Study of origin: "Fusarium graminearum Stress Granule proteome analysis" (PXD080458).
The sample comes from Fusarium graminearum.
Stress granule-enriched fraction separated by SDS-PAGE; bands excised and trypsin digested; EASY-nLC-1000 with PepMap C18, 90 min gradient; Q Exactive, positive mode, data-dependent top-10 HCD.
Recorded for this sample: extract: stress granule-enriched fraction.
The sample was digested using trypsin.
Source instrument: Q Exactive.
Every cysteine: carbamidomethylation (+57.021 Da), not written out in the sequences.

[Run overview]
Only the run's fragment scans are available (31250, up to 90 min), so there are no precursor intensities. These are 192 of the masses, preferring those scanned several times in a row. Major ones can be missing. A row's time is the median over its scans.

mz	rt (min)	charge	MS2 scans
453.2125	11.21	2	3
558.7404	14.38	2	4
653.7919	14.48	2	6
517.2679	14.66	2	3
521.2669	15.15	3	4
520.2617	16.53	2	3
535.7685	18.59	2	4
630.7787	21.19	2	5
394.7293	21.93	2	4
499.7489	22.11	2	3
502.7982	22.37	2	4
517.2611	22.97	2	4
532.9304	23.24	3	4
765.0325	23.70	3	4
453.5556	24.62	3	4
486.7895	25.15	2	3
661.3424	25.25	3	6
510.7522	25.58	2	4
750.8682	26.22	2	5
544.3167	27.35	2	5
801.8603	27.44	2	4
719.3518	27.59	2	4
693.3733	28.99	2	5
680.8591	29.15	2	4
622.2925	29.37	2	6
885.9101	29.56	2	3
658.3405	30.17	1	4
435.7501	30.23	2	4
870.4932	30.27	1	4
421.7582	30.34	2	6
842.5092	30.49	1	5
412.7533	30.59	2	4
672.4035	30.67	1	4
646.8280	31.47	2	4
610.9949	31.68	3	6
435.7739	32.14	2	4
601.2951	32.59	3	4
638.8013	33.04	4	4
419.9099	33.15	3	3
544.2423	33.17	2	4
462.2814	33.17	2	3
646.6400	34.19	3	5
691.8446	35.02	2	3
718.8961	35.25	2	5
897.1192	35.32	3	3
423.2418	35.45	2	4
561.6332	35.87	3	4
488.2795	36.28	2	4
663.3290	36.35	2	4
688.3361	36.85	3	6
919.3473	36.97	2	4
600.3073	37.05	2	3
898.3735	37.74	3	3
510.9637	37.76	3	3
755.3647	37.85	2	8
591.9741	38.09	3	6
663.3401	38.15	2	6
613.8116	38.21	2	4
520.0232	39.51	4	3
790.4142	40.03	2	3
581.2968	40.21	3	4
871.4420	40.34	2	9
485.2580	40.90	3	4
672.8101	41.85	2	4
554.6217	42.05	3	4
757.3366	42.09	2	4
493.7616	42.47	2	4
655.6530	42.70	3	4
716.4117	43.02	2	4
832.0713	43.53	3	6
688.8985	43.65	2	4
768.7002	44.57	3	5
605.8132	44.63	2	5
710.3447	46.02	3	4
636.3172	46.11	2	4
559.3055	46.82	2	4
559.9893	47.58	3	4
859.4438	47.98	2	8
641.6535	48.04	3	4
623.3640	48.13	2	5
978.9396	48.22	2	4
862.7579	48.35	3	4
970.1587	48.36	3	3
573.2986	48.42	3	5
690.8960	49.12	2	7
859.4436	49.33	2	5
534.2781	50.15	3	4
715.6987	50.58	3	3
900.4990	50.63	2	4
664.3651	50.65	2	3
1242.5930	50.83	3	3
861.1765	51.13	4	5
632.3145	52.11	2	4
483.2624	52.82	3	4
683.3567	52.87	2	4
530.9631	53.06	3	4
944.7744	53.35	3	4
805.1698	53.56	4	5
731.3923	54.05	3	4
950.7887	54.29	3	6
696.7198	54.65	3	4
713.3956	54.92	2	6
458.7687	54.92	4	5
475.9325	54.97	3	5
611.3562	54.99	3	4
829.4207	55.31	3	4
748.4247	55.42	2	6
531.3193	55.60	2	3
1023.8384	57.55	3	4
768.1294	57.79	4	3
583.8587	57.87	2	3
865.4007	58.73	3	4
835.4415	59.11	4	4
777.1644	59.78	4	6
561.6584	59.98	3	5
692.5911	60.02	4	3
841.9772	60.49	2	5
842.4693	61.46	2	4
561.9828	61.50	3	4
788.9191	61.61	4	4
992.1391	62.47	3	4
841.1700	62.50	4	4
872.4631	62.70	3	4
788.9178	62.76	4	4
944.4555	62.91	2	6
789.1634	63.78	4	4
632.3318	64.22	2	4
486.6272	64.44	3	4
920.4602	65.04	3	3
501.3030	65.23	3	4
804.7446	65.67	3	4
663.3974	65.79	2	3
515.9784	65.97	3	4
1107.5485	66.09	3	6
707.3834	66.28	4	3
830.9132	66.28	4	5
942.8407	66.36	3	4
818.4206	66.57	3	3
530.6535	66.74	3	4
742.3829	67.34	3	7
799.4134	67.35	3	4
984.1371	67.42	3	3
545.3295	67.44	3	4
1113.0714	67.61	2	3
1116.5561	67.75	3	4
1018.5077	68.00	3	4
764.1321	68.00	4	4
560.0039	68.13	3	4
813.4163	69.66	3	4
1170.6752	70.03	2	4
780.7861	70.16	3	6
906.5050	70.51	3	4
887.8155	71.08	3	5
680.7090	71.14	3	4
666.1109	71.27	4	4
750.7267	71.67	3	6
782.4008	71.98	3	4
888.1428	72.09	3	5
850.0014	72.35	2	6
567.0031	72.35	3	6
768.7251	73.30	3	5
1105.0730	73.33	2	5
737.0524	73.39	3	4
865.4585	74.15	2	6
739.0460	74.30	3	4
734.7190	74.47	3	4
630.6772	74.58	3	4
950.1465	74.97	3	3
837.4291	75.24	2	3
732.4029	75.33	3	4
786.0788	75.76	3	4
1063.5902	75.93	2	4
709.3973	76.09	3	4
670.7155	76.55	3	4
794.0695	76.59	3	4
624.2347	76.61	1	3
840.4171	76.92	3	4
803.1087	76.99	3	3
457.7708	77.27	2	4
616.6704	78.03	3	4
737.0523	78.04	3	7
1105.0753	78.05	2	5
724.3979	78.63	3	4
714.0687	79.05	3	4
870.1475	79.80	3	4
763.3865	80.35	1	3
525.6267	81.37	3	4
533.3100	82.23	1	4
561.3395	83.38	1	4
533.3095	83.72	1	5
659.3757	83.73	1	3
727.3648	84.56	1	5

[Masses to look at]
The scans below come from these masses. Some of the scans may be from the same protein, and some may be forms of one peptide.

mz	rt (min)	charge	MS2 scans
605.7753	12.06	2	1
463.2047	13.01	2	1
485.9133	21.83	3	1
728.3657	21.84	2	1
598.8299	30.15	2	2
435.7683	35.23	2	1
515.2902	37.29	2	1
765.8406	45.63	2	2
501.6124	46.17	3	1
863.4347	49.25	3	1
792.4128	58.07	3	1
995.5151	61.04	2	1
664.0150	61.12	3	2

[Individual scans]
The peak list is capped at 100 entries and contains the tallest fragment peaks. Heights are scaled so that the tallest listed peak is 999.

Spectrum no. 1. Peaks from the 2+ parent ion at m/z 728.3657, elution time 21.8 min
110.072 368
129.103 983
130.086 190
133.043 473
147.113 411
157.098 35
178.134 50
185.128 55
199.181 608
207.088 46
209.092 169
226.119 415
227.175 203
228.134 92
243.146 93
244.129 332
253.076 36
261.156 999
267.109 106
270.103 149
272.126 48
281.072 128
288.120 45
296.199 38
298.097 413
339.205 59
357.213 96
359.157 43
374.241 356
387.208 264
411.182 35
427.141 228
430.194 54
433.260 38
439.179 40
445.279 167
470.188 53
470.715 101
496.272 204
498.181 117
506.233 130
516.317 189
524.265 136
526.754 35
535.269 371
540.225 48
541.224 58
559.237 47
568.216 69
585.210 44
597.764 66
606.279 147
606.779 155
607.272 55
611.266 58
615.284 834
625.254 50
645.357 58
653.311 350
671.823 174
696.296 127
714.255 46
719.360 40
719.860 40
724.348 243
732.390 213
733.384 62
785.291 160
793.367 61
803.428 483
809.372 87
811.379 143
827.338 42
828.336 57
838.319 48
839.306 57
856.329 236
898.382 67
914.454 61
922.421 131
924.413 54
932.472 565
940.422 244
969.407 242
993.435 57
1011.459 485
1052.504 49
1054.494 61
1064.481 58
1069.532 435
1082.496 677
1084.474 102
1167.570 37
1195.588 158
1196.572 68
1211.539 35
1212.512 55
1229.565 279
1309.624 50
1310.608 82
Explained peaks: 147.113 (y1), 261.156 (y2), 374.241 (y3), 445.279 (y4), 516.317 (y5), 645.357 (y6), 732.390 (y7), 803.428 (y8), 932.472 (y9), 1069.532 (y10), 535.269 (y10^2+), 1229.565 (y11), 615.284 (y11^2+), 671.823 (y12^2+), 227.175 (b2), 387.208 (b3), 524.265 (b4), 653.311 (b5), 724.348 (b6), 811.379 (b7), 940.422 (b8), 470.715 (b8^2+), 1011.459 (b9), 506.233 (b9^2+), 1082.496 (b10), 1195.588 (b11), 1309.624 (b12), 129.103 (y1-H2O), 130.086 (y1-NH3), 243.146 (y2-H2O), 244.129 (y2-NH3), 357.213 (y3-NH3), 914.454 (y9-H2O), 1052.504 (y10-NH3), 526.754 (y10-NH3^2+), 606.279 (y11-H2O^2+), 793.367 (b7-H2O), 1064.481 (b10-H2O), 199.181 (a2), 496.272 (a4), 719.360 (p-H2O^2+), 719.860 (p-NH3^2+), 185.128 (AL internal), 228.134 (LN internal), 267.109 (HE internal), 270.103 (CH-CO internal), 272.126 (EAA internal), 288.120 (EAS internal), 298.097 (CH internal), 359.157 (ASEA internal), 411.182 (ICH internal), 427.141 (CHE internal), 498.181 (CHEA internal), 540.225 (ICHE internal), 110.072 (imm. H), 133.043 (imm. C(cam)), 606.779 (y11-H2O^2+ isotope)
Candidates: {"LICHEASEAALNK": "99%"}

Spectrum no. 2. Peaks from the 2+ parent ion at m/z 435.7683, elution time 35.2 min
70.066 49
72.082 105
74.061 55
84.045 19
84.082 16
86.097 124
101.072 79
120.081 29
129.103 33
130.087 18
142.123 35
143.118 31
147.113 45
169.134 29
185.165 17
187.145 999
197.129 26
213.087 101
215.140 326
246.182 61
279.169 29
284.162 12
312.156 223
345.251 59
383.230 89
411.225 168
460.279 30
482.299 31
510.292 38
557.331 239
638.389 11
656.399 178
Explained peaks: 147.113 (y1), 246.182 (y2), 345.251 (y3), 460.279 (y4), 557.331 (y5), 279.169 (y5^2+), 656.399 (y6), 215.140 (b2), 129.103 (y1-H2O), 130.087 (y1-NH3), 638.389 (y6-H2O), 197.129 (b2-H2O), 74.061 (a1), 187.145 (a2), 213.087 (PD internal), 312.156 (VPD internal), 411.225 (VPDV internal), 70.066 (imm. P), 72.082 (imm. V), 84.082 (imm. K-NH3), 86.097 (imm. L/I)
Candidates: {"TIVPDVVK": "99%"}

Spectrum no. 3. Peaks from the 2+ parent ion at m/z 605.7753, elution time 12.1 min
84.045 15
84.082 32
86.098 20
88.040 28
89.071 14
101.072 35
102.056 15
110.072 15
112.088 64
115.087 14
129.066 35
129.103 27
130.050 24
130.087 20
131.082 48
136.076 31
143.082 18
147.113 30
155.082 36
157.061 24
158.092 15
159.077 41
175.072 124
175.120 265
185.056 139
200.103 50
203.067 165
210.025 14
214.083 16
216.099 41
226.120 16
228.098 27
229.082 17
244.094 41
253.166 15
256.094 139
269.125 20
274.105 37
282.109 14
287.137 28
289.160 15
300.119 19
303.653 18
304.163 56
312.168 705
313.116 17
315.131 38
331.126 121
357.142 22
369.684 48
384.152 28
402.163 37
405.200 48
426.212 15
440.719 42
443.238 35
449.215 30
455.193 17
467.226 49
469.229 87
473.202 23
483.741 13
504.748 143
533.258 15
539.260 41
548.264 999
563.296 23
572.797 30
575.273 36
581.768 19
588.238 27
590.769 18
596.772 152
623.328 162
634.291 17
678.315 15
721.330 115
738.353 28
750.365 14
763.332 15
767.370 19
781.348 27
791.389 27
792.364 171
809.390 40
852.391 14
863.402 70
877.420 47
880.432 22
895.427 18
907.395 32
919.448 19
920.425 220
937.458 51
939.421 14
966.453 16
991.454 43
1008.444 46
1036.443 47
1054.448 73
Explained peaks: 175.120 (y1), 304.163 (y2), 623.328 (y4), 738.353 (y5), 369.684 (y5^2+), 809.390 (y6), 405.200 (y6^2+), 880.432 (y7), 440.719 (y7^2+), 937.458 (y8), 469.229 (y8^2+), 504.748 (y9^2+), 548.264 (y10^2+), 203.067 (b2), 274.105 (b3), 331.126 (b4), 402.163 (b5), 473.202 (b6), 907.395 (b9), 1036.443 (b10), 158.092 (y1-NH3), 287.137 (y2-NH3), 443.238 (y3-NH3), 721.330 (y5-NH3), 791.389 (y6-H2O), 792.364 (y6-NH3), 863.402 (y7-NH3), 919.448 (y8-H2O), 920.425 (y8-NH3), 991.454 (y9-NH3), 539.260 (y10-H2O^2+), 185.056 (b2-H2O), 256.094 (b3-H2O), 313.116 (b4-H2O), 384.152 (b5-H2O), 455.193 (b6-H2O), 88.040 (a1), 175.072 (a2), 1008.444 (a10), 596.772 (p-H2O^2+), 101.072 (AG-CO internal), 115.087 (AA-CO internal), 129.066 (AG internal), 131.082 (SA-CO internal), 143.082 (AA internal), 159.077 (SA internal), 200.103 (AGA internal), 216.099 (SAG internal), 315.131 (GAAD internal), 449.215 (YRE internal), 84.045 (imm. E-H2O), 102.056 (imm. E), 112.088 (imm. R-NH3), 136.076 (imm. Y)
Candidates: {"DSAGAADYRER": "99%"}

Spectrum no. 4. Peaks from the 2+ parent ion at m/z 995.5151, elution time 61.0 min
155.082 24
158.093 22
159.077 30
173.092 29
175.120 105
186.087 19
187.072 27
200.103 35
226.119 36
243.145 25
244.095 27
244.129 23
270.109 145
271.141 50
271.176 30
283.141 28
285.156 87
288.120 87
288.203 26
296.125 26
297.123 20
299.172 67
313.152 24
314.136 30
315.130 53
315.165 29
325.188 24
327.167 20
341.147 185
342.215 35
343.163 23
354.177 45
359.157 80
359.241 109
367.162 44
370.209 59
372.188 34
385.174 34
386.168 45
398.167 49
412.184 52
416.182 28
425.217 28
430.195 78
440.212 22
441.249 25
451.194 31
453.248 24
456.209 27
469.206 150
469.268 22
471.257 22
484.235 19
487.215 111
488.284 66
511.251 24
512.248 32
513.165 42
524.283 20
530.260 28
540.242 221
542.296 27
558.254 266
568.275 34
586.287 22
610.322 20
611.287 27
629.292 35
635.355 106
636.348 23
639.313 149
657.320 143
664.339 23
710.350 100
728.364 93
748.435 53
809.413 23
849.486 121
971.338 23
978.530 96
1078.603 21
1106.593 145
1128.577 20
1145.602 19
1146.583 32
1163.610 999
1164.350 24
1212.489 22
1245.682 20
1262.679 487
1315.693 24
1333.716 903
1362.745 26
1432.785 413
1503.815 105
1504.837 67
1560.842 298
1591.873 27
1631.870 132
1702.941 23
Explained peaks: 175.120 (y1), 288.203 (y2), 359.241 (y3), 488.284 (y4), 635.355 (y5), 748.435 (y6), 849.486 (y7), 978.530 (y8), 1106.593 (y9), 1163.610 (y10), 1262.679 (y11), 1333.716 (y12), 1432.785 (y13), 1503.815 (y14), 1560.842 (y15), 1631.870 (y16), 187.072 (b2), 288.120 (b3), 359.157 (b4), 430.195 (b5), 487.215 (b6), 558.254 (b7), 657.320 (b8), 728.364 (b9), 158.093 (y1-NH3), 271.176 (y2-NH3), 342.215 (y3-NH3), 471.257 (y4-NH3), 1145.602 (y10-H2O), 1146.583 (y10-NH3), 270.109 (b3-H2O), 341.147 (b4-H2O), 412.184 (b5-H2O), 469.206 (b6-H2O), 540.242 (b7-H2O), 639.313 (b8-H2O), 710.350 (b9-H2O), 809.413 (b10-H2O), 159.077 (a2), 530.260 (a7), 155.082 (AT-H2O internal), 173.092 (AT internal), 186.087 (GQ internal), 200.103 (AAG internal), 226.119 (ATA-H2O internal), 244.129 (ATA internal), 271.141 (AAGA internal), 285.156 (VGQ internal), 299.172 (AGAV internal), 315.130 (GQE internal), 315.165 (ATAA internal), 416.182 (GQET internal)
Candidates: {"DATAAGAVAVGQETLFEAIR": "99%"}

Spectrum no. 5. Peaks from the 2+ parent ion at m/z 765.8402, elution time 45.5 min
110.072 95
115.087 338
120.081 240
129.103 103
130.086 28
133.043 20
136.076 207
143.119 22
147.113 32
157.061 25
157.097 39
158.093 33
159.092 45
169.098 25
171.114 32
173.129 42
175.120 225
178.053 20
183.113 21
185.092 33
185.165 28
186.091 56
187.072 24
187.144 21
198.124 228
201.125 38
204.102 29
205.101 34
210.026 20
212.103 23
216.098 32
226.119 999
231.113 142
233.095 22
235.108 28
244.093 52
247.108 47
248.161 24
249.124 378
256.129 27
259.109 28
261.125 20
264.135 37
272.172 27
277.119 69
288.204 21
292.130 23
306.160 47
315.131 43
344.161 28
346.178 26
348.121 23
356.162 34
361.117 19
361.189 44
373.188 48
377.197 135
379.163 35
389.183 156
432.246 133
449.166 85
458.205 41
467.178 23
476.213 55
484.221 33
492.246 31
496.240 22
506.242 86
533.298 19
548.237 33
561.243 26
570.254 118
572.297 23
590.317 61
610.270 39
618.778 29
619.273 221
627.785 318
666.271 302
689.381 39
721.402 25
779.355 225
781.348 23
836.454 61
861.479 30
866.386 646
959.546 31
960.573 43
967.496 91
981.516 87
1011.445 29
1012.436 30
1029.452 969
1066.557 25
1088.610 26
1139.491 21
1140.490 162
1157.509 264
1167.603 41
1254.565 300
Explained peaks: 175.120 (y1), 306.160 (y2), 377.197 (y3), 506.242 (y4), 666.271 (y5), 779.355 (y6), 866.386 (y7), 1029.452 (y8), 1157.509 (y9), 1254.565 (y10), 627.785 (y10^2+), 277.119 (b2), 158.093 (y1-NH3), 1011.445 (y8-H2O), 1139.491 (y9-H2O), 1140.490 (y9-NH3), 570.254 (y9-H2O^2+), 618.778 (y10-H2O^2+), 619.273 (y10-NH3^2+), 259.109 (b2-H2O), 356.162 (b3-H2O), 484.221 (b4-H2O), 249.124 (a2), 346.178 (a3), 173.129 (SL-CO internal), 183.113 (SL-H2O internal), 198.124 (PQ-CO internal), 201.125 (SL internal), 226.119 (PQ internal), 264.135 (QY-CO internal), 292.130 (QY internal), 361.117 (CEA internal), 373.188 (FPQ internal), 379.163 (QYS internal), 389.183 (PQY internal), 476.213 (PQYS internal), 492.246 (QYSL internal), 120.081 (imm. F), 133.043 (imm. C(cam)), 136.076 (imm. Y)
Candidates: {"EFPQYSLCEAMR": "99%"}

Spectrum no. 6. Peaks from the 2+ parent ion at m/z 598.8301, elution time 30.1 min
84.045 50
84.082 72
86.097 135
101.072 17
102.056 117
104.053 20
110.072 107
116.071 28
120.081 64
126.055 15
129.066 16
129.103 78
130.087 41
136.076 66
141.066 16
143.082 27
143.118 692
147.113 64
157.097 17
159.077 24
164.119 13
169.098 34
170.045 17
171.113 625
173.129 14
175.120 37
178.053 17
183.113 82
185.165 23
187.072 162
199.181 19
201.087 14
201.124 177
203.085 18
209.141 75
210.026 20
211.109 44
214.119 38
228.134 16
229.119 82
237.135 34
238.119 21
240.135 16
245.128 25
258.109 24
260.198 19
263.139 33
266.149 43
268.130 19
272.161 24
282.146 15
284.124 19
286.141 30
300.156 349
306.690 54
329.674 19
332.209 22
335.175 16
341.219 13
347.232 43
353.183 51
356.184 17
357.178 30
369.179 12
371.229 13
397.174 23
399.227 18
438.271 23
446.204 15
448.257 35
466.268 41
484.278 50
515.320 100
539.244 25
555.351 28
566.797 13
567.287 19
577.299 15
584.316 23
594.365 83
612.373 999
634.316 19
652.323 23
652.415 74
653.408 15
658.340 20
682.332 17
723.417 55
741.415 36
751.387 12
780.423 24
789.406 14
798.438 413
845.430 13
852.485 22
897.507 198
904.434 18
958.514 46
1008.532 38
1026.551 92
Explained peaks: 147.113 (y1), 260.198 (y2), 347.232 (y3), 515.320 (y5), 612.373 (y6), 306.690 (y6^2+), 741.415 (y7), 798.438 (y8), 897.507 (y9), 1026.551 (y10), 171.113 (b2), 300.156 (b3), 399.227 (b4), 129.103 (y1-H2O), 130.087 (y1-NH3), 594.365 (y6-H2O), 780.423 (y8-H2O), 1008.532 (y10-H2O), 282.146 (b3-H2O), 143.118 (a2), 272.161 (a3), 371.229 (a4), 141.066 (AS-H2O internal), 157.097 (VG internal), 159.077 (AS internal), 169.098 (PA internal), 173.129 (SI-CO internal), 183.113 (SI-H2O internal), 187.072 (GE internal), 201.124 (SI internal), 211.109 (VE-H2O internal), 229.119 (VE internal), 266.149 (PPA internal), 268.130 (EVG-H2O internal), 284.124 (GEP internal), 286.141 (EVG internal), 353.183 (PPAS internal), 466.268 (PPASI internal), 84.045 (imm. E-H2O), 84.082 (imm. K-NH3), 86.097 (imm. L/I), 102.056 (imm. E)
Candidates: {"AVEVGEPPASIK": "99%"}

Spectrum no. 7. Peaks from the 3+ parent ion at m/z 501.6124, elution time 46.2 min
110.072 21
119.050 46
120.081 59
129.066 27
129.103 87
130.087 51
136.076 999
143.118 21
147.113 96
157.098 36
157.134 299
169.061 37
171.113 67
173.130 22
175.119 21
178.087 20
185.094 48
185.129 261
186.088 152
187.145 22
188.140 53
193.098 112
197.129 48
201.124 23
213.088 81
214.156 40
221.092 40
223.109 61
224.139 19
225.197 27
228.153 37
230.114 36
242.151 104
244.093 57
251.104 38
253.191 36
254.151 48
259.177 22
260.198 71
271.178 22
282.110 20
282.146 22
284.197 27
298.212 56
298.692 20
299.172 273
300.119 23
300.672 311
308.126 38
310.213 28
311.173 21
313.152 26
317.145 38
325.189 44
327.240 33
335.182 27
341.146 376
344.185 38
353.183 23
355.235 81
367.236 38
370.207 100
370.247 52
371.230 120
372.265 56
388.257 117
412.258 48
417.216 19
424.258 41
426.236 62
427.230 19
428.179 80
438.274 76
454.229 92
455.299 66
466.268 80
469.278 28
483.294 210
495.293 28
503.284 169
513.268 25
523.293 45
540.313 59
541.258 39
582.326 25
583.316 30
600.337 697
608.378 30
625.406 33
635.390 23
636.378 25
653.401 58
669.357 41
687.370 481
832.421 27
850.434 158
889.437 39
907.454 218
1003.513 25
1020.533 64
Explained peaks: 147.113 (y1), 260.198 (y2), 388.257 (y3), 503.284 (y4), 600.337 (y5), 300.672 (y5^2+), 687.370 (y6), 344.185 (y6^2+), 850.434 (y7), 907.454 (y8), 454.229 (y8^2+), 1020.533 (y9), 185.129 (b2), 298.212 (b3), 355.235 (b4), 483.294 (b5), 653.401 (b7), 129.103 (y1-H2O), 130.087 (y1-NH3), 370.247 (y3-H2O), 371.230 (y3-NH3), 582.326 (y5-H2O), 583.316 (y5-NH3), 669.357 (y6-H2O), 335.182 (y6-H2O^2+), 832.421 (y7-H2O), 889.437 (y8-H2O), 1003.513 (y9-NH3), 466.268 (b5-NH3), 635.390 (b7-H2O), 636.378 (b7-NH3), 157.134 (a2), 327.240 (a4), 455.299 (a5), 625.406 (a7), 143.118 (IG-CO internal), 157.098 (SP-CO internal), 171.113 (IG internal), 185.094 (SP internal), 186.088 (GQ internal), 193.098 (GY-CO internal), 213.088 (PD internal), 214.156 (QL-CO internal), 221.092 (GY internal), 223.109 (YS-CO internal), 242.151 (QL internal), 244.093 (DQ internal), 251.104 (YS internal), 282.110 (SPD-H2O internal), 299.172 (IGQ internal), 300.119 (SPD internal), 308.126 (GYS internal), 341.146 (PDQ internal), 370.207 (AIGQ internal), 412.258 (IGQL internal), 428.179 (SPDQ internal), 136.076 (imm. Y)
Candidates: {"LAIGQLGYSPDQLK": "99%"}

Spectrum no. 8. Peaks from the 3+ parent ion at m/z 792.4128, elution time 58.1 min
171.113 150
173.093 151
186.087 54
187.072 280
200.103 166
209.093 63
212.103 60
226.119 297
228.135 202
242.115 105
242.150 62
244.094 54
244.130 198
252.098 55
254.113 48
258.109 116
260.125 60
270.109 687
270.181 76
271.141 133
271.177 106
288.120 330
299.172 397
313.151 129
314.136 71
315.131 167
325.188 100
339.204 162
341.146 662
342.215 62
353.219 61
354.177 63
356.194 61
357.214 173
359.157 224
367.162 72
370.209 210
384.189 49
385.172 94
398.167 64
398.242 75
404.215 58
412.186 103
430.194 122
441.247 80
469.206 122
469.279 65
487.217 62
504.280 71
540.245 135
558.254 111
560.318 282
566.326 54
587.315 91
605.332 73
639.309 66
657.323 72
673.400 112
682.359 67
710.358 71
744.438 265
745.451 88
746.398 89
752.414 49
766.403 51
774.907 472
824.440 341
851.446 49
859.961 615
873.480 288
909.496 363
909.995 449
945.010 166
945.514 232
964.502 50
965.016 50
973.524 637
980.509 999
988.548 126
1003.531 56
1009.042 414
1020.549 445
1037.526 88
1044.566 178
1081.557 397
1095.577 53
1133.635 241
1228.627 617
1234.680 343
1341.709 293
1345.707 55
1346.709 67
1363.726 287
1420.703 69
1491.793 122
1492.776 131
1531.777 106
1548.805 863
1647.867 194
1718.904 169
Against scan 4, this peptide measures about 385.20 Da heavier. The peaks in common include that scan's b2, b3, b4, b5, b6, b7 and b8. Shifted by that mass: that scan's y1 to 560.318 (y4 here), y2 to 673.400 (y5 here), y3 to 744.438 (y6 here), y4 to 873.480 (y7 here), y5 to 1020.549 (y8 here).
Explained peaks: 404.215 (y3), 560.318 (y4), 673.400 (y5), 744.438 (y6), 873.480 (y7), 1020.549 (y8), 1133.635 (y9), 1234.680 (y10), 1363.726 (y11), 1491.793 (y12), 746.398 (y12^2+), 1548.805 (y13), 774.907 (y13^2+), 1647.867 (y14), 824.440 (y14^2+), 1718.904 (y15), 859.961 (y15^2+), 909.496 (y16^2+), 945.010 (y17^2+), 973.524 (y18^2+), 1009.042 (y19^2+), 1044.566 (y20^2+), 187.072 (b2), 288.120 (b3), 359.157 (b4), 430.194 (b5), 487.217 (b6), 558.254 (b7), 657.323 (b8), 1003.531 (y8-NH3), 1345.707 (y11-H2O), 1346.709 (y11-NH3), 1531.777 (y13-NH3), 851.446 (y15-NH3^2+), 965.016 (y18-NH3^2+), 270.109 (b3-H2O), 341.146 (b4-H2O), 412.186 (b5-H2O), 469.206 (b6-H2O), 540.245 (b7-H2O), 639.309 (b8-H2O), 260.125 (a3), 171.113 (AV internal), 173.093 (AT internal), 186.087 (GQ internal), 200.103 (AAG internal), 228.135 (GAV internal), 242.150 (AVA internal), 258.109 (QE internal), 270.181 (VAV internal), 271.141 (AAGA internal), 299.172 (AGAV internal), 315.131 (GQE internal), 356.194 (AVGQ internal), 909.995 (y16^2+ isotope), 945.514 (y17^2+ isotope)
Candidates: {"DATAAGAVAVGQETLFEAIRQEK": "99%"}
Another precursor seems to contribute: DKLFTPMYLMVAR, charge 2, m/z 792.92; its peaks: 244.130 (b2), 357.214 (b3), 504.280 (b4), 605.332 (b5), 752.414 (y6), 980.509 (y8), 1081.557 (y9), 1228.627 (y10), 1341.709 (y11)

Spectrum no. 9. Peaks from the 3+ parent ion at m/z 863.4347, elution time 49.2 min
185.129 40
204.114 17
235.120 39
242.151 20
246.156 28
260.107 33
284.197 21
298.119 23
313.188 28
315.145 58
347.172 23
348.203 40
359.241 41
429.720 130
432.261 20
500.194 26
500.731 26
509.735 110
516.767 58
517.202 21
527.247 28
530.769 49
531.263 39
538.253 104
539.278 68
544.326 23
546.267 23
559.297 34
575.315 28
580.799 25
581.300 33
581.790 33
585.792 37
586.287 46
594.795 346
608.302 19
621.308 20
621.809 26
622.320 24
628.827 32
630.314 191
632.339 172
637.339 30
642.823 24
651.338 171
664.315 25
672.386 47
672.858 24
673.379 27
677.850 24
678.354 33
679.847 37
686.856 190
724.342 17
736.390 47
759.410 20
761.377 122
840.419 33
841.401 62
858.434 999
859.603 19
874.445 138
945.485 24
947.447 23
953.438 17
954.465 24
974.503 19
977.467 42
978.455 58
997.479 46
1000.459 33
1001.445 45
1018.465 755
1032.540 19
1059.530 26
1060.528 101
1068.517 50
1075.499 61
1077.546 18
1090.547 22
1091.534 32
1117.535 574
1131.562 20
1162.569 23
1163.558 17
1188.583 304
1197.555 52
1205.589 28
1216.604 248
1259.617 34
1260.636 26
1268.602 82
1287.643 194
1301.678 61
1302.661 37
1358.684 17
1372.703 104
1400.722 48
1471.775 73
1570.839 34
Explained peaks: 246.156 (y2), 359.241 (y3), 575.315 (y5), 632.339 (y6), 761.377 (y7), 858.434 (y8), 429.720 (y8^2+), 1018.465 (y9), 509.735 (y9^2+), 1117.535 (y10), 1216.604 (y11), 1287.643 (y12), 1400.722 (y13), 348.203 (b3), 544.326 (b5), 672.386 (b6), 759.410 (b7), 874.445 (b8), 1060.528 (b9), 530.769 (b9^2+), 1188.583 (b10), 594.795 (b10^2+), 1301.678 (b11), 651.338 (b11^2+), 1372.703 (b12), 686.856 (b12^2+), 1471.775 (b13), 736.390 (b13^2+), 1570.839 (b14), 840.419 (y8-H2O), 841.401 (y8-NH3), 1000.459 (y9-H2O), 1001.445 (y9-NH3), 500.731 (y9-H2O^2+), 585.792 (b10-H2O^2+), 586.287 (b10-NH3^2+), 642.823 (b11-NH3^2+), 677.850 (b12-H2O^2+), 1163.558 (b21-NH3^2+), 185.129 (IA internal), 235.120 (PH internal), 242.151 (QI internal), 260.107 (VC internal), 284.197 (IAV internal), 313.188 (QIA internal), 315.145 (WQ internal), 517.202 (QSDW internal), 527.247 (PVQSD internal), 559.297 (PHPVQ internal), 678.354 (b12-H2O^2+ isotope)
Candidates: {"LPHPVQSDWQIAVVCPEGSEIAR": "99%"}

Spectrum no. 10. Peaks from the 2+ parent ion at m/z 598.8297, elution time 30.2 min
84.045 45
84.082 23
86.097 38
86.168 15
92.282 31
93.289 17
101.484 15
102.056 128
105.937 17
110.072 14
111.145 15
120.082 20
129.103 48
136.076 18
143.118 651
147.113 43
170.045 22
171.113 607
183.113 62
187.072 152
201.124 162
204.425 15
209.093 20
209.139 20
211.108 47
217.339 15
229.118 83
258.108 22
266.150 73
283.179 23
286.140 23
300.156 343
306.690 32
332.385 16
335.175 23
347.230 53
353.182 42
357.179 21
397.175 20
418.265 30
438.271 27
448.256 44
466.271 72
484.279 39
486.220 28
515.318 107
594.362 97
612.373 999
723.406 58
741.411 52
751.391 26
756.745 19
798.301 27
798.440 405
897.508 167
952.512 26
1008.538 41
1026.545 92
The same precursor as scan 6 and at about the same time. The peaks in common include scan 6's y3, y5, y6, y6^2+, y7, y8, y9 and y10.
Explained peaks: 147.113 (y1), 347.230 (y3), 418.265 (y4), 515.318 (y5), 612.373 (y6), 306.690 (y6^2+), 741.411 (y7), 798.440 (y8), 897.508 (y9), 1026.545 (y10), 171.113 (b2), 300.156 (b3), 129.103 (y1-H2O), 594.362 (y6-H2O), 723.406 (y7-H2O), 1008.538 (y10-H2O), 143.118 (a2), 183.113 (SI-H2O internal), 187.072 (GE internal), 201.124 (SI internal), 211.108 (VE-H2O internal), 229.118 (VE internal), 266.150 (PPA internal), 286.140 (EVG internal), 353.182 (PPAS internal), 84.045 (imm. E-H2O), 84.082 (imm. K-NH3), 86.097 (imm. L/I), 102.056 (imm. E)
Candidates: {"AVEVGEPPASIK": "99%"}

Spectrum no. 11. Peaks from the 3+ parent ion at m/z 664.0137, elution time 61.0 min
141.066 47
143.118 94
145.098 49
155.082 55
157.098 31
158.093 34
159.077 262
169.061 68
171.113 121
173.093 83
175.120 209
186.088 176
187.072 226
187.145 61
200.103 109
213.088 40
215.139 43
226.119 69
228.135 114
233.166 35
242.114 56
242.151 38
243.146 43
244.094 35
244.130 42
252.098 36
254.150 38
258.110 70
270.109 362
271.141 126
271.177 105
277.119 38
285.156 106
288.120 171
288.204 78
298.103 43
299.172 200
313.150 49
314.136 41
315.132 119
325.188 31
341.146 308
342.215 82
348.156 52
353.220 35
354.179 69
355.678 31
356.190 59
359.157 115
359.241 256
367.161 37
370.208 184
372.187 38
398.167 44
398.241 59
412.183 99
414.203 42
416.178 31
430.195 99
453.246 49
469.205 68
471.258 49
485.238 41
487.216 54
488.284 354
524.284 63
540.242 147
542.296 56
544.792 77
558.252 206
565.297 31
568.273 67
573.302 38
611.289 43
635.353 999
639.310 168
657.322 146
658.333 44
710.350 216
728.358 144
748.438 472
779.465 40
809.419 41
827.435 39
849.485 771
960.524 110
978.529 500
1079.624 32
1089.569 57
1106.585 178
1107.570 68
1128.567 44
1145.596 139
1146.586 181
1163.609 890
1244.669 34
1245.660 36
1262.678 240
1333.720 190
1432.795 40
The same neutral mass as scan 4, in a different charge state and at about the same time. Recurring here: that scan's y6, y7, y8, y9, y10, y11, y12 and y13.
Explained peaks: 175.120 (y1), 288.204 (y2), 359.241 (y3), 488.284 (y4), 635.353 (y5), 748.438 (y6), 849.485 (y7), 978.529 (y8), 1106.585 (y9), 1163.609 (y10), 1262.678 (y11), 1333.720 (y12), 1432.795 (y13), 187.072 (b2), 288.120 (b3), 359.157 (b4), 430.195 (b5), 487.216 (b6), 558.252 (b7), 657.322 (b8), 728.358 (b9), 827.435 (b10), 158.093 (y1-NH3), 271.177 (y2-NH3), 342.215 (y3-NH3), 471.258 (y4-NH3), 960.524 (y8-H2O), 1089.569 (y9-NH3), 544.792 (y9-H2O^2+), 1145.596 (y10-H2O), 1146.586 (y10-NH3), 573.302 (y10-H2O^2+), 1244.669 (y11-H2O), 1245.660 (y11-NH3), 169.061 (b2-H2O), 270.109 (b3-H2O), 341.146 (b4-H2O), 412.183 (b5-H2O), 469.205 (b6-H2O), 540.242 (b7-H2O), 639.310 (b8-H2O), 710.350 (b9-H2O), 809.419 (b10-H2O), 159.077 (a2), 658.333 (p-NH3^3+), 143.118 (AV-CO internal), 145.098 (AT-CO internal), 155.082 (AT-H2O internal), 157.098 (VG internal), 171.113 (AV internal), 173.093 (AT internal), 186.088 (GQ internal), 187.145 (TL-CO internal), 200.103 (AAG internal), 215.139 (TL internal), 226.119 (ATA-H2O internal), 228.135 (GAV internal), 242.151 (AVA internal), 244.130 (ATA internal), 258.110 (QE internal), 271.141 (AAGA internal), 277.119 (FE internal), 285.156 (VGQ internal), 299.172 (AGAV internal), 315.132 (GQE internal), 348.156 (FEA internal), 416.178 (GQET internal)
Candidates: {"DATAAGAVAVGQETLFEAIR": "99%"}

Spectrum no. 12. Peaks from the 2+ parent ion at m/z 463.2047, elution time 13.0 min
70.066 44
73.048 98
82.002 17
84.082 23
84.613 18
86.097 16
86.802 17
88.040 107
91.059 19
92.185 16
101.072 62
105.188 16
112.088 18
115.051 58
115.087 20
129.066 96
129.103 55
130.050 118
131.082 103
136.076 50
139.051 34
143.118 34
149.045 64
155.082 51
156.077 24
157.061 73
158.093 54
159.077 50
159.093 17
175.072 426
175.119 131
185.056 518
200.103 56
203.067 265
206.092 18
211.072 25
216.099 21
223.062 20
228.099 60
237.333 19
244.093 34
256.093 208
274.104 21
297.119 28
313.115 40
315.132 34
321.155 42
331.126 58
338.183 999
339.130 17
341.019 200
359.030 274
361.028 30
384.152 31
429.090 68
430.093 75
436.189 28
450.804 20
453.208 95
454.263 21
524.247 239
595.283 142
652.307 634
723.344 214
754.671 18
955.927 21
Compared with scan 3, this peptide measures about 285.14 Da lighter. Recurring here: that scan's b2, b3, b4 and y1. Shifted by that mass: that scan's y4 to 338.183 (y2 here), y5 to 453.208 (y3 here), y6 to 524.247 (y4 here), y7 to 595.283 (y5 here), y8 to 652.307 (y6 here).
Explained peaks: 175.119 (y1), 338.183 (y2), 453.208 (y3), 524.247 (y4), 595.283 (y5), 652.307 (y6), 723.344 (y7), 203.067 (b2), 274.104 (b3), 331.126 (b4), 158.093 (y1-NH3), 321.155 (y2-NH3), 185.056 (b2-H2O), 256.093 (b3-H2O), 313.115 (b4-H2O), 384.152 (b5-H2O), 88.040 (a1), 175.072 (a2), 101.072 (AG-CO internal), 129.066 (AG internal), 131.082 (SA-CO internal), 159.077 (SA internal), 200.103 (AGA internal), 216.099 (SAG internal), 315.132 (GAAD internal), 112.088 (imm. R-NH3), 136.076 (imm. Y)
Candidates: {"DSAGAADYR": "99%"}

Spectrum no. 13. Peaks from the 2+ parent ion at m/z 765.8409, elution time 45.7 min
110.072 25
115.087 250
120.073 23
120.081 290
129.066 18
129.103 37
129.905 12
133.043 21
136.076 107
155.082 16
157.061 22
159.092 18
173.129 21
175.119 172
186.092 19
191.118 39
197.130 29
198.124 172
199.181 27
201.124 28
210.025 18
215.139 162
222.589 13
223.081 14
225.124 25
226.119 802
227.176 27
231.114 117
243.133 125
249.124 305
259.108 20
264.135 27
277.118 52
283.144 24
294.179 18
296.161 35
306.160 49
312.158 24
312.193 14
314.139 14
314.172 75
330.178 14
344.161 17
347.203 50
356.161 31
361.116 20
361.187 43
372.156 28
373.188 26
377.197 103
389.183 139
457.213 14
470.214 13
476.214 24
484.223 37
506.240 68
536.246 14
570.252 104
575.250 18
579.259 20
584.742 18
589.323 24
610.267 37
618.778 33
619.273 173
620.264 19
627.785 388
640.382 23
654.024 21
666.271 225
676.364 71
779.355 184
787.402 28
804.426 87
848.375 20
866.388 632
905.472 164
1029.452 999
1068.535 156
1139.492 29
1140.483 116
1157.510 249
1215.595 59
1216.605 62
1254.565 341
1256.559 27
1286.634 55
Same precursor as scan 5 and at about the same time. Shared peaks include scan 5's y4, y5, y6, y7, y8, y9, y10 and y10^2+.
Explained peaks: 175.119 (y1), 306.160 (y2), 377.197 (y3), 506.240 (y4), 666.271 (y5), 779.355 (y6), 866.388 (y7), 1029.452 (y8), 1157.510 (y9), 579.259 (y9^2+), 1254.565 (y10), 627.785 (y10^2+), 277.118 (b2), 1139.492 (y9-H2O), 1140.483 (y9-NH3), 570.252 (y9-H2O^2+), 618.778 (y10-H2O^2+), 619.273 (y10-NH3^2+), 259.108 (b2-H2O), 356.161 (b3-H2O), 484.223 (b4-H2O), 249.124 (a2), 173.129 (SL-CO internal), 198.124 (PQ-CO internal), 201.124 (SL internal), 226.119 (PQ internal), 361.116 (CEA internal), 373.188 (FPQ internal), 389.183 (PQY internal), 476.214 (PQYS internal), 120.081 (imm. F), 133.043 (imm. C(cam)), 136.076 (imm. Y)
Candidates: {"EFPQYSLCEAMR": "99%"}

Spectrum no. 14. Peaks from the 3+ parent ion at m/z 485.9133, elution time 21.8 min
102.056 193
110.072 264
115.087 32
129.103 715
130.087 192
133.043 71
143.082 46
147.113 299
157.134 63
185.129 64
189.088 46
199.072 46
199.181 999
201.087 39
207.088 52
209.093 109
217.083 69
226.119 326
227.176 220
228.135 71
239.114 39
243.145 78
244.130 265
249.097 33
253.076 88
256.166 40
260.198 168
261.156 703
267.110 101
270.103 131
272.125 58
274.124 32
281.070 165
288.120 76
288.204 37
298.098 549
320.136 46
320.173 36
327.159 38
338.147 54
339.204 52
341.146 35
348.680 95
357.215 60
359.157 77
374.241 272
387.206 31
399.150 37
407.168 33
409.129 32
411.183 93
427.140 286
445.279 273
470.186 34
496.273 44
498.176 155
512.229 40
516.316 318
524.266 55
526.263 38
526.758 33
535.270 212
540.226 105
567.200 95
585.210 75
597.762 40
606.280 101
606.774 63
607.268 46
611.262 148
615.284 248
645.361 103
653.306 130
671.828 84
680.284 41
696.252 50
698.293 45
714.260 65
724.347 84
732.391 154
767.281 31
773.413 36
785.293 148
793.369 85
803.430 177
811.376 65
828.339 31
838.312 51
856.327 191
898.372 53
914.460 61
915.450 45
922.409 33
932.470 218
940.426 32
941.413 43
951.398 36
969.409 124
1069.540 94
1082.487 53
Same neutral mass as scan 1, in a different charge state and at about the same time. The peaks in common include that scan's y6, y7, y8, y9, y10, y10^2+, y11^2+ and y12^2+.
Explained peaks: 147.113 (y1), 261.156 (y2), 374.241 (y3), 445.279 (y4), 516.316 (y5), 645.361 (y6), 732.391 (y7), 803.430 (y8), 932.470 (y9), 1069.540 (y10), 535.270 (y10^2+), 615.284 (y11^2+), 671.828 (y12^2+), 227.176 (b2), 387.206 (b3), 524.266 (b4), 653.306 (b5), 327.159 (b5^2+), 724.347 (b6), 811.376 (b7), 940.426 (b8), 1082.487 (b10), 129.103 (y1-H2O), 130.087 (y1-NH3), 243.145 (y2-H2O), 244.130 (y2-NH3), 357.215 (y3-NH3), 914.460 (y9-H2O), 915.450 (y9-NH3), 526.263 (y10-H2O^2+), 526.758 (y10-NH3^2+), 606.280 (y11-H2O^2+), 606.774 (y11-NH3^2+), 793.369 (b7-H2O), 922.409 (b8-H2O), 199.181 (a2), 496.273 (a4), 115.087 (AA-CO internal), 143.082 (AA internal), 157.134 (AL-CO internal), 185.129 (AL internal), 189.088 (SE-CO internal), 199.072 (SE-H2O internal), 201.087 (EA internal), 217.083 (SE internal), 228.135 (LN internal), 239.114 (HE-CO internal), 249.097 (HE-H2O internal), 256.166 (AAL internal), 267.110 (HE internal), 270.103 (CH-CO internal), 272.125 (EAA internal), 274.124 (IC internal), 288.120 (EAS internal), 298.098 (CH internal), 320.136 (HEA-H2O internal), 338.147 (HEA internal), 359.157 (ASEA internal), 409.129 (CHE-H2O internal), 411.183 (ICH internal), 427.140 (CHE internal), 498.176 (CHEA internal), 540.226 (ICHE internal), 102.056 (imm. E), 110.072 (imm. H), 133.043 (imm. C(cam))
Candidates: {"LICHEASEAALNK": "99%"}

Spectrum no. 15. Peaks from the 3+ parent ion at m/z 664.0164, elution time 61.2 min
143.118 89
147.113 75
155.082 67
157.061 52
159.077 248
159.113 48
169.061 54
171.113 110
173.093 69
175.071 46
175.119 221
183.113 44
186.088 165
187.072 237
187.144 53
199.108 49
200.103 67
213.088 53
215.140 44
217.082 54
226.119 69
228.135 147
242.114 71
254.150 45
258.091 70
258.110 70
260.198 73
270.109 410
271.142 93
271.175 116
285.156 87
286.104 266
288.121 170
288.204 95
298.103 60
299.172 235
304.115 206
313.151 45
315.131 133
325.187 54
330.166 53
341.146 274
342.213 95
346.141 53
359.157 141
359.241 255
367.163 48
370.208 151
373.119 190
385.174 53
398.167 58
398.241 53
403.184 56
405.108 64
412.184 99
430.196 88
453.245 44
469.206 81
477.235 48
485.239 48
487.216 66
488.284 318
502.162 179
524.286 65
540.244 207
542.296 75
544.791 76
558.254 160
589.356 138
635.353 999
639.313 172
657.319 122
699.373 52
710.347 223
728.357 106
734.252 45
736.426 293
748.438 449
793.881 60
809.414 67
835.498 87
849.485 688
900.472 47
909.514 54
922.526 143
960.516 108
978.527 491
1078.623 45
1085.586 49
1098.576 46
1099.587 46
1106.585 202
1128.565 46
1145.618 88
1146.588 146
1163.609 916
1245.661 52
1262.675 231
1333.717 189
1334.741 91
The same precursor as scan 11 and at about the same time. The peaks in common include that scan's y5, y6, y7, y8, y9, y10, y11 and y12.
Explained peaks: 175.119 (y1), 288.204 (y2), 359.241 (y3), 488.284 (y4), 635.353 (y5), 748.438 (y6), 849.485 (y7), 978.527 (y8), 1106.585 (y9), 1163.609 (y10), 1262.675 (y11), 1333.717 (y12), 187.072 (b2), 288.121 (b3), 359.157 (b4), 430.196 (b5), 487.216 (b6), 558.254 (b7), 657.319 (b8), 728.357 (b9), 271.175 (y2-NH3), 342.213 (y3-NH3), 960.516 (y8-H2O), 544.791 (y9-H2O^2+), 1146.588 (y10-NH3), 1245.661 (y11-NH3), 169.061 (b2-H2O), 270.109 (b3-H2O), 341.146 (b4-H2O), 412.184 (b5-H2O), 469.206 (b6-H2O), 540.244 (b7-H2O), 639.313 (b8-H2O), 710.347 (b9-H2O), 809.414 (b10-H2O), 159.077 (a2), 143.118 (AV-CO internal), 155.082 (AT-H2O internal), 171.113 (AV internal), 173.093 (AT internal), 186.088 (GQ internal), 187.144 (TL-CO internal), 200.103 (AAG internal), 215.140 (TL internal), 228.135 (GAV internal), 258.110 (QE internal), 271.142 (AAGA internal), 285.156 (VGQ internal), 299.172 (AGAV internal), 315.131 (GQE internal)
Candidates: {"DATAAGAVAVGQETLFEAIR": "90%"}

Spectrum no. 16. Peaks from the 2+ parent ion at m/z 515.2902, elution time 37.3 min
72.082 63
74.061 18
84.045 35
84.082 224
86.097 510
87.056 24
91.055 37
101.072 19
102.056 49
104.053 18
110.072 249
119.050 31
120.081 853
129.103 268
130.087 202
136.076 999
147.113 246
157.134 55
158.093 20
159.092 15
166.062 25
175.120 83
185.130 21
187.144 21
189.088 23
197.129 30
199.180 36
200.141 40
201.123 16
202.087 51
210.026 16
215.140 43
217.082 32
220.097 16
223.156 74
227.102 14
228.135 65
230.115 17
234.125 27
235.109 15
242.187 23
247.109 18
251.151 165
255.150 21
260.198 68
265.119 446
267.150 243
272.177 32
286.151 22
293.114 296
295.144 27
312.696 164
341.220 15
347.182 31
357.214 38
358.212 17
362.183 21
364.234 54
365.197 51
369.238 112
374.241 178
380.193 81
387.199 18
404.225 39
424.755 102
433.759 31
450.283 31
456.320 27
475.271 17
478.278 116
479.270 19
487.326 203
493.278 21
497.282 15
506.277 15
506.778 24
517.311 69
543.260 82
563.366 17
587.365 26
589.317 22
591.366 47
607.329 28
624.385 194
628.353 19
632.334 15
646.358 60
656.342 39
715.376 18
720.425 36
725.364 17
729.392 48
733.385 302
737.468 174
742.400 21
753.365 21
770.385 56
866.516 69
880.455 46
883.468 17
Explained peaks: 147.113 (y1), 260.198 (y2), 374.241 (y3), 487.326 (y4), 624.385 (y5), 312.696 (y5^2+), 737.468 (y6), 369.238 (y6^2+), 866.516 (y7), 433.759 (y7^2+), 293.114 (b2), 543.260 (b4), 656.342 (b5), 770.385 (b6), 883.468 (b7), 129.103 (y1-H2O), 130.087 (y1-NH3), 242.187 (y2-H2O), 357.214 (y3-NH3), 424.755 (y7-H2O^2+), 753.365 (b6-NH3), 265.119 (a2), 506.778 (p-NH3^2+), 200.141 (IN-CO internal), 223.156 (LH-CO internal), 228.135 (IN internal), 251.151 (LH internal), 341.220 (INL internal), 362.183 (ELH-H2O internal), 364.234 (LHI internal), 365.197 (HIN internal), 380.193 (ELH internal), 478.278 (LHIN internal), 493.278 (ELHI internal), 84.045 (imm. E-H2O), 84.082 (imm. K-NH3), 86.097 (imm. L/I), 87.056 (imm. N), 102.056 (imm. E), 110.072 (imm. H), 136.076 (imm. Y)
Candidates: {"YELHINLK": "99%"}
Another precursor seems to contribute: FFSELTQR, charge 2, m/z 514.26; its peaks: 175.120 (y1), 295.144 (b2), 404.225 (y3), 517.311 (y4), 646.358 (y5), 733.385 (y6), 880.455 (y7)

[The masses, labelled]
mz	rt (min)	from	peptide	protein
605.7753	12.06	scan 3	DSAGAADYRER	Survival protein SurE-like phosphatase/nucleotidase domain-containing protein (A0A8H3Q612)
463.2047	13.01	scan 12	DSAGAADYR	Survival protein SurE-like phosphatase/nucleotidase domain-containing protein (A0A8H3Q612)
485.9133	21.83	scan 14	LICHEASEAALNK	Survival protein SurE-like phosphatase/nucleotidase domain-containing protein (A0A8H3Q612)
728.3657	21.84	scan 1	LICHEASEAALNK	Survival protein SurE-like phosphatase/nucleotidase domain-containing protein (A0A8H3Q612)
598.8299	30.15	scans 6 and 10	AVEVGEPPASIK	Survival protein SurE-like phosphatase/nucleotidase domain-containing protein (A0A8H3Q612)
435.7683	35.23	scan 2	TIVPDVVK	Survival protein SurE-like phosphatase/nucleotidase domain-containing protein (A0A8H3Q612)
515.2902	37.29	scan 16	YELHINLK	Survival protein SurE-like phosphatase/nucleotidase domain-containing protein (A0A8H3Q612)
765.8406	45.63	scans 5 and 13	EFPQYSLCEAMR	Survival protein SurE-like phosphatase/nucleotidase domain-containing protein (A0A8H3Q612)
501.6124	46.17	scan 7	LAIGQLGYSPDQLK	Survival protein SurE-like phosphatase/nucleotidase domain-containing protein (A0A8H3Q612)
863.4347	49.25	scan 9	LPHPVQSDWQIAVVCPEGSEIAR	Survival protein SurE-like phosphatase/nucleotidase domain-containing protein (A0A8H3Q612)
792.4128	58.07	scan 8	DATAAGAVAVGQETLFEAIRQEK	Survival protein SurE-like phosphatase/nucleotidase domain-containing protein (A0A8H3Q612)
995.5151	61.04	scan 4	DATAAGAVAVGQETLFEAIR	Survival protein SurE-like phosphatase/nucleotidase domain-containing protein (A0A8H3Q612)
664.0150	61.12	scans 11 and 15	DATAAGAVAVGQETLFEAIR	Survival protein SurE-like phosphatase/nucleotidase domain-containing protein (A0A8H3Q612)

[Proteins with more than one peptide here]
- Scans 1, 2, 3, 4, 5, 6, 7, 8, 9, 10, 11, 12, 13, 14, 15 and 16: 11 peptides of Survival protein SurE-like phosphatase/nucleotidase domain-containing protein (MDCFG202_LOCUS31868, A0A8H3Q612, Gibberella zeae). These scans cover residues 396-407, 411-430, 444-489, 495-507, 527-534, 538-548 and 554-567 of its 627 residues.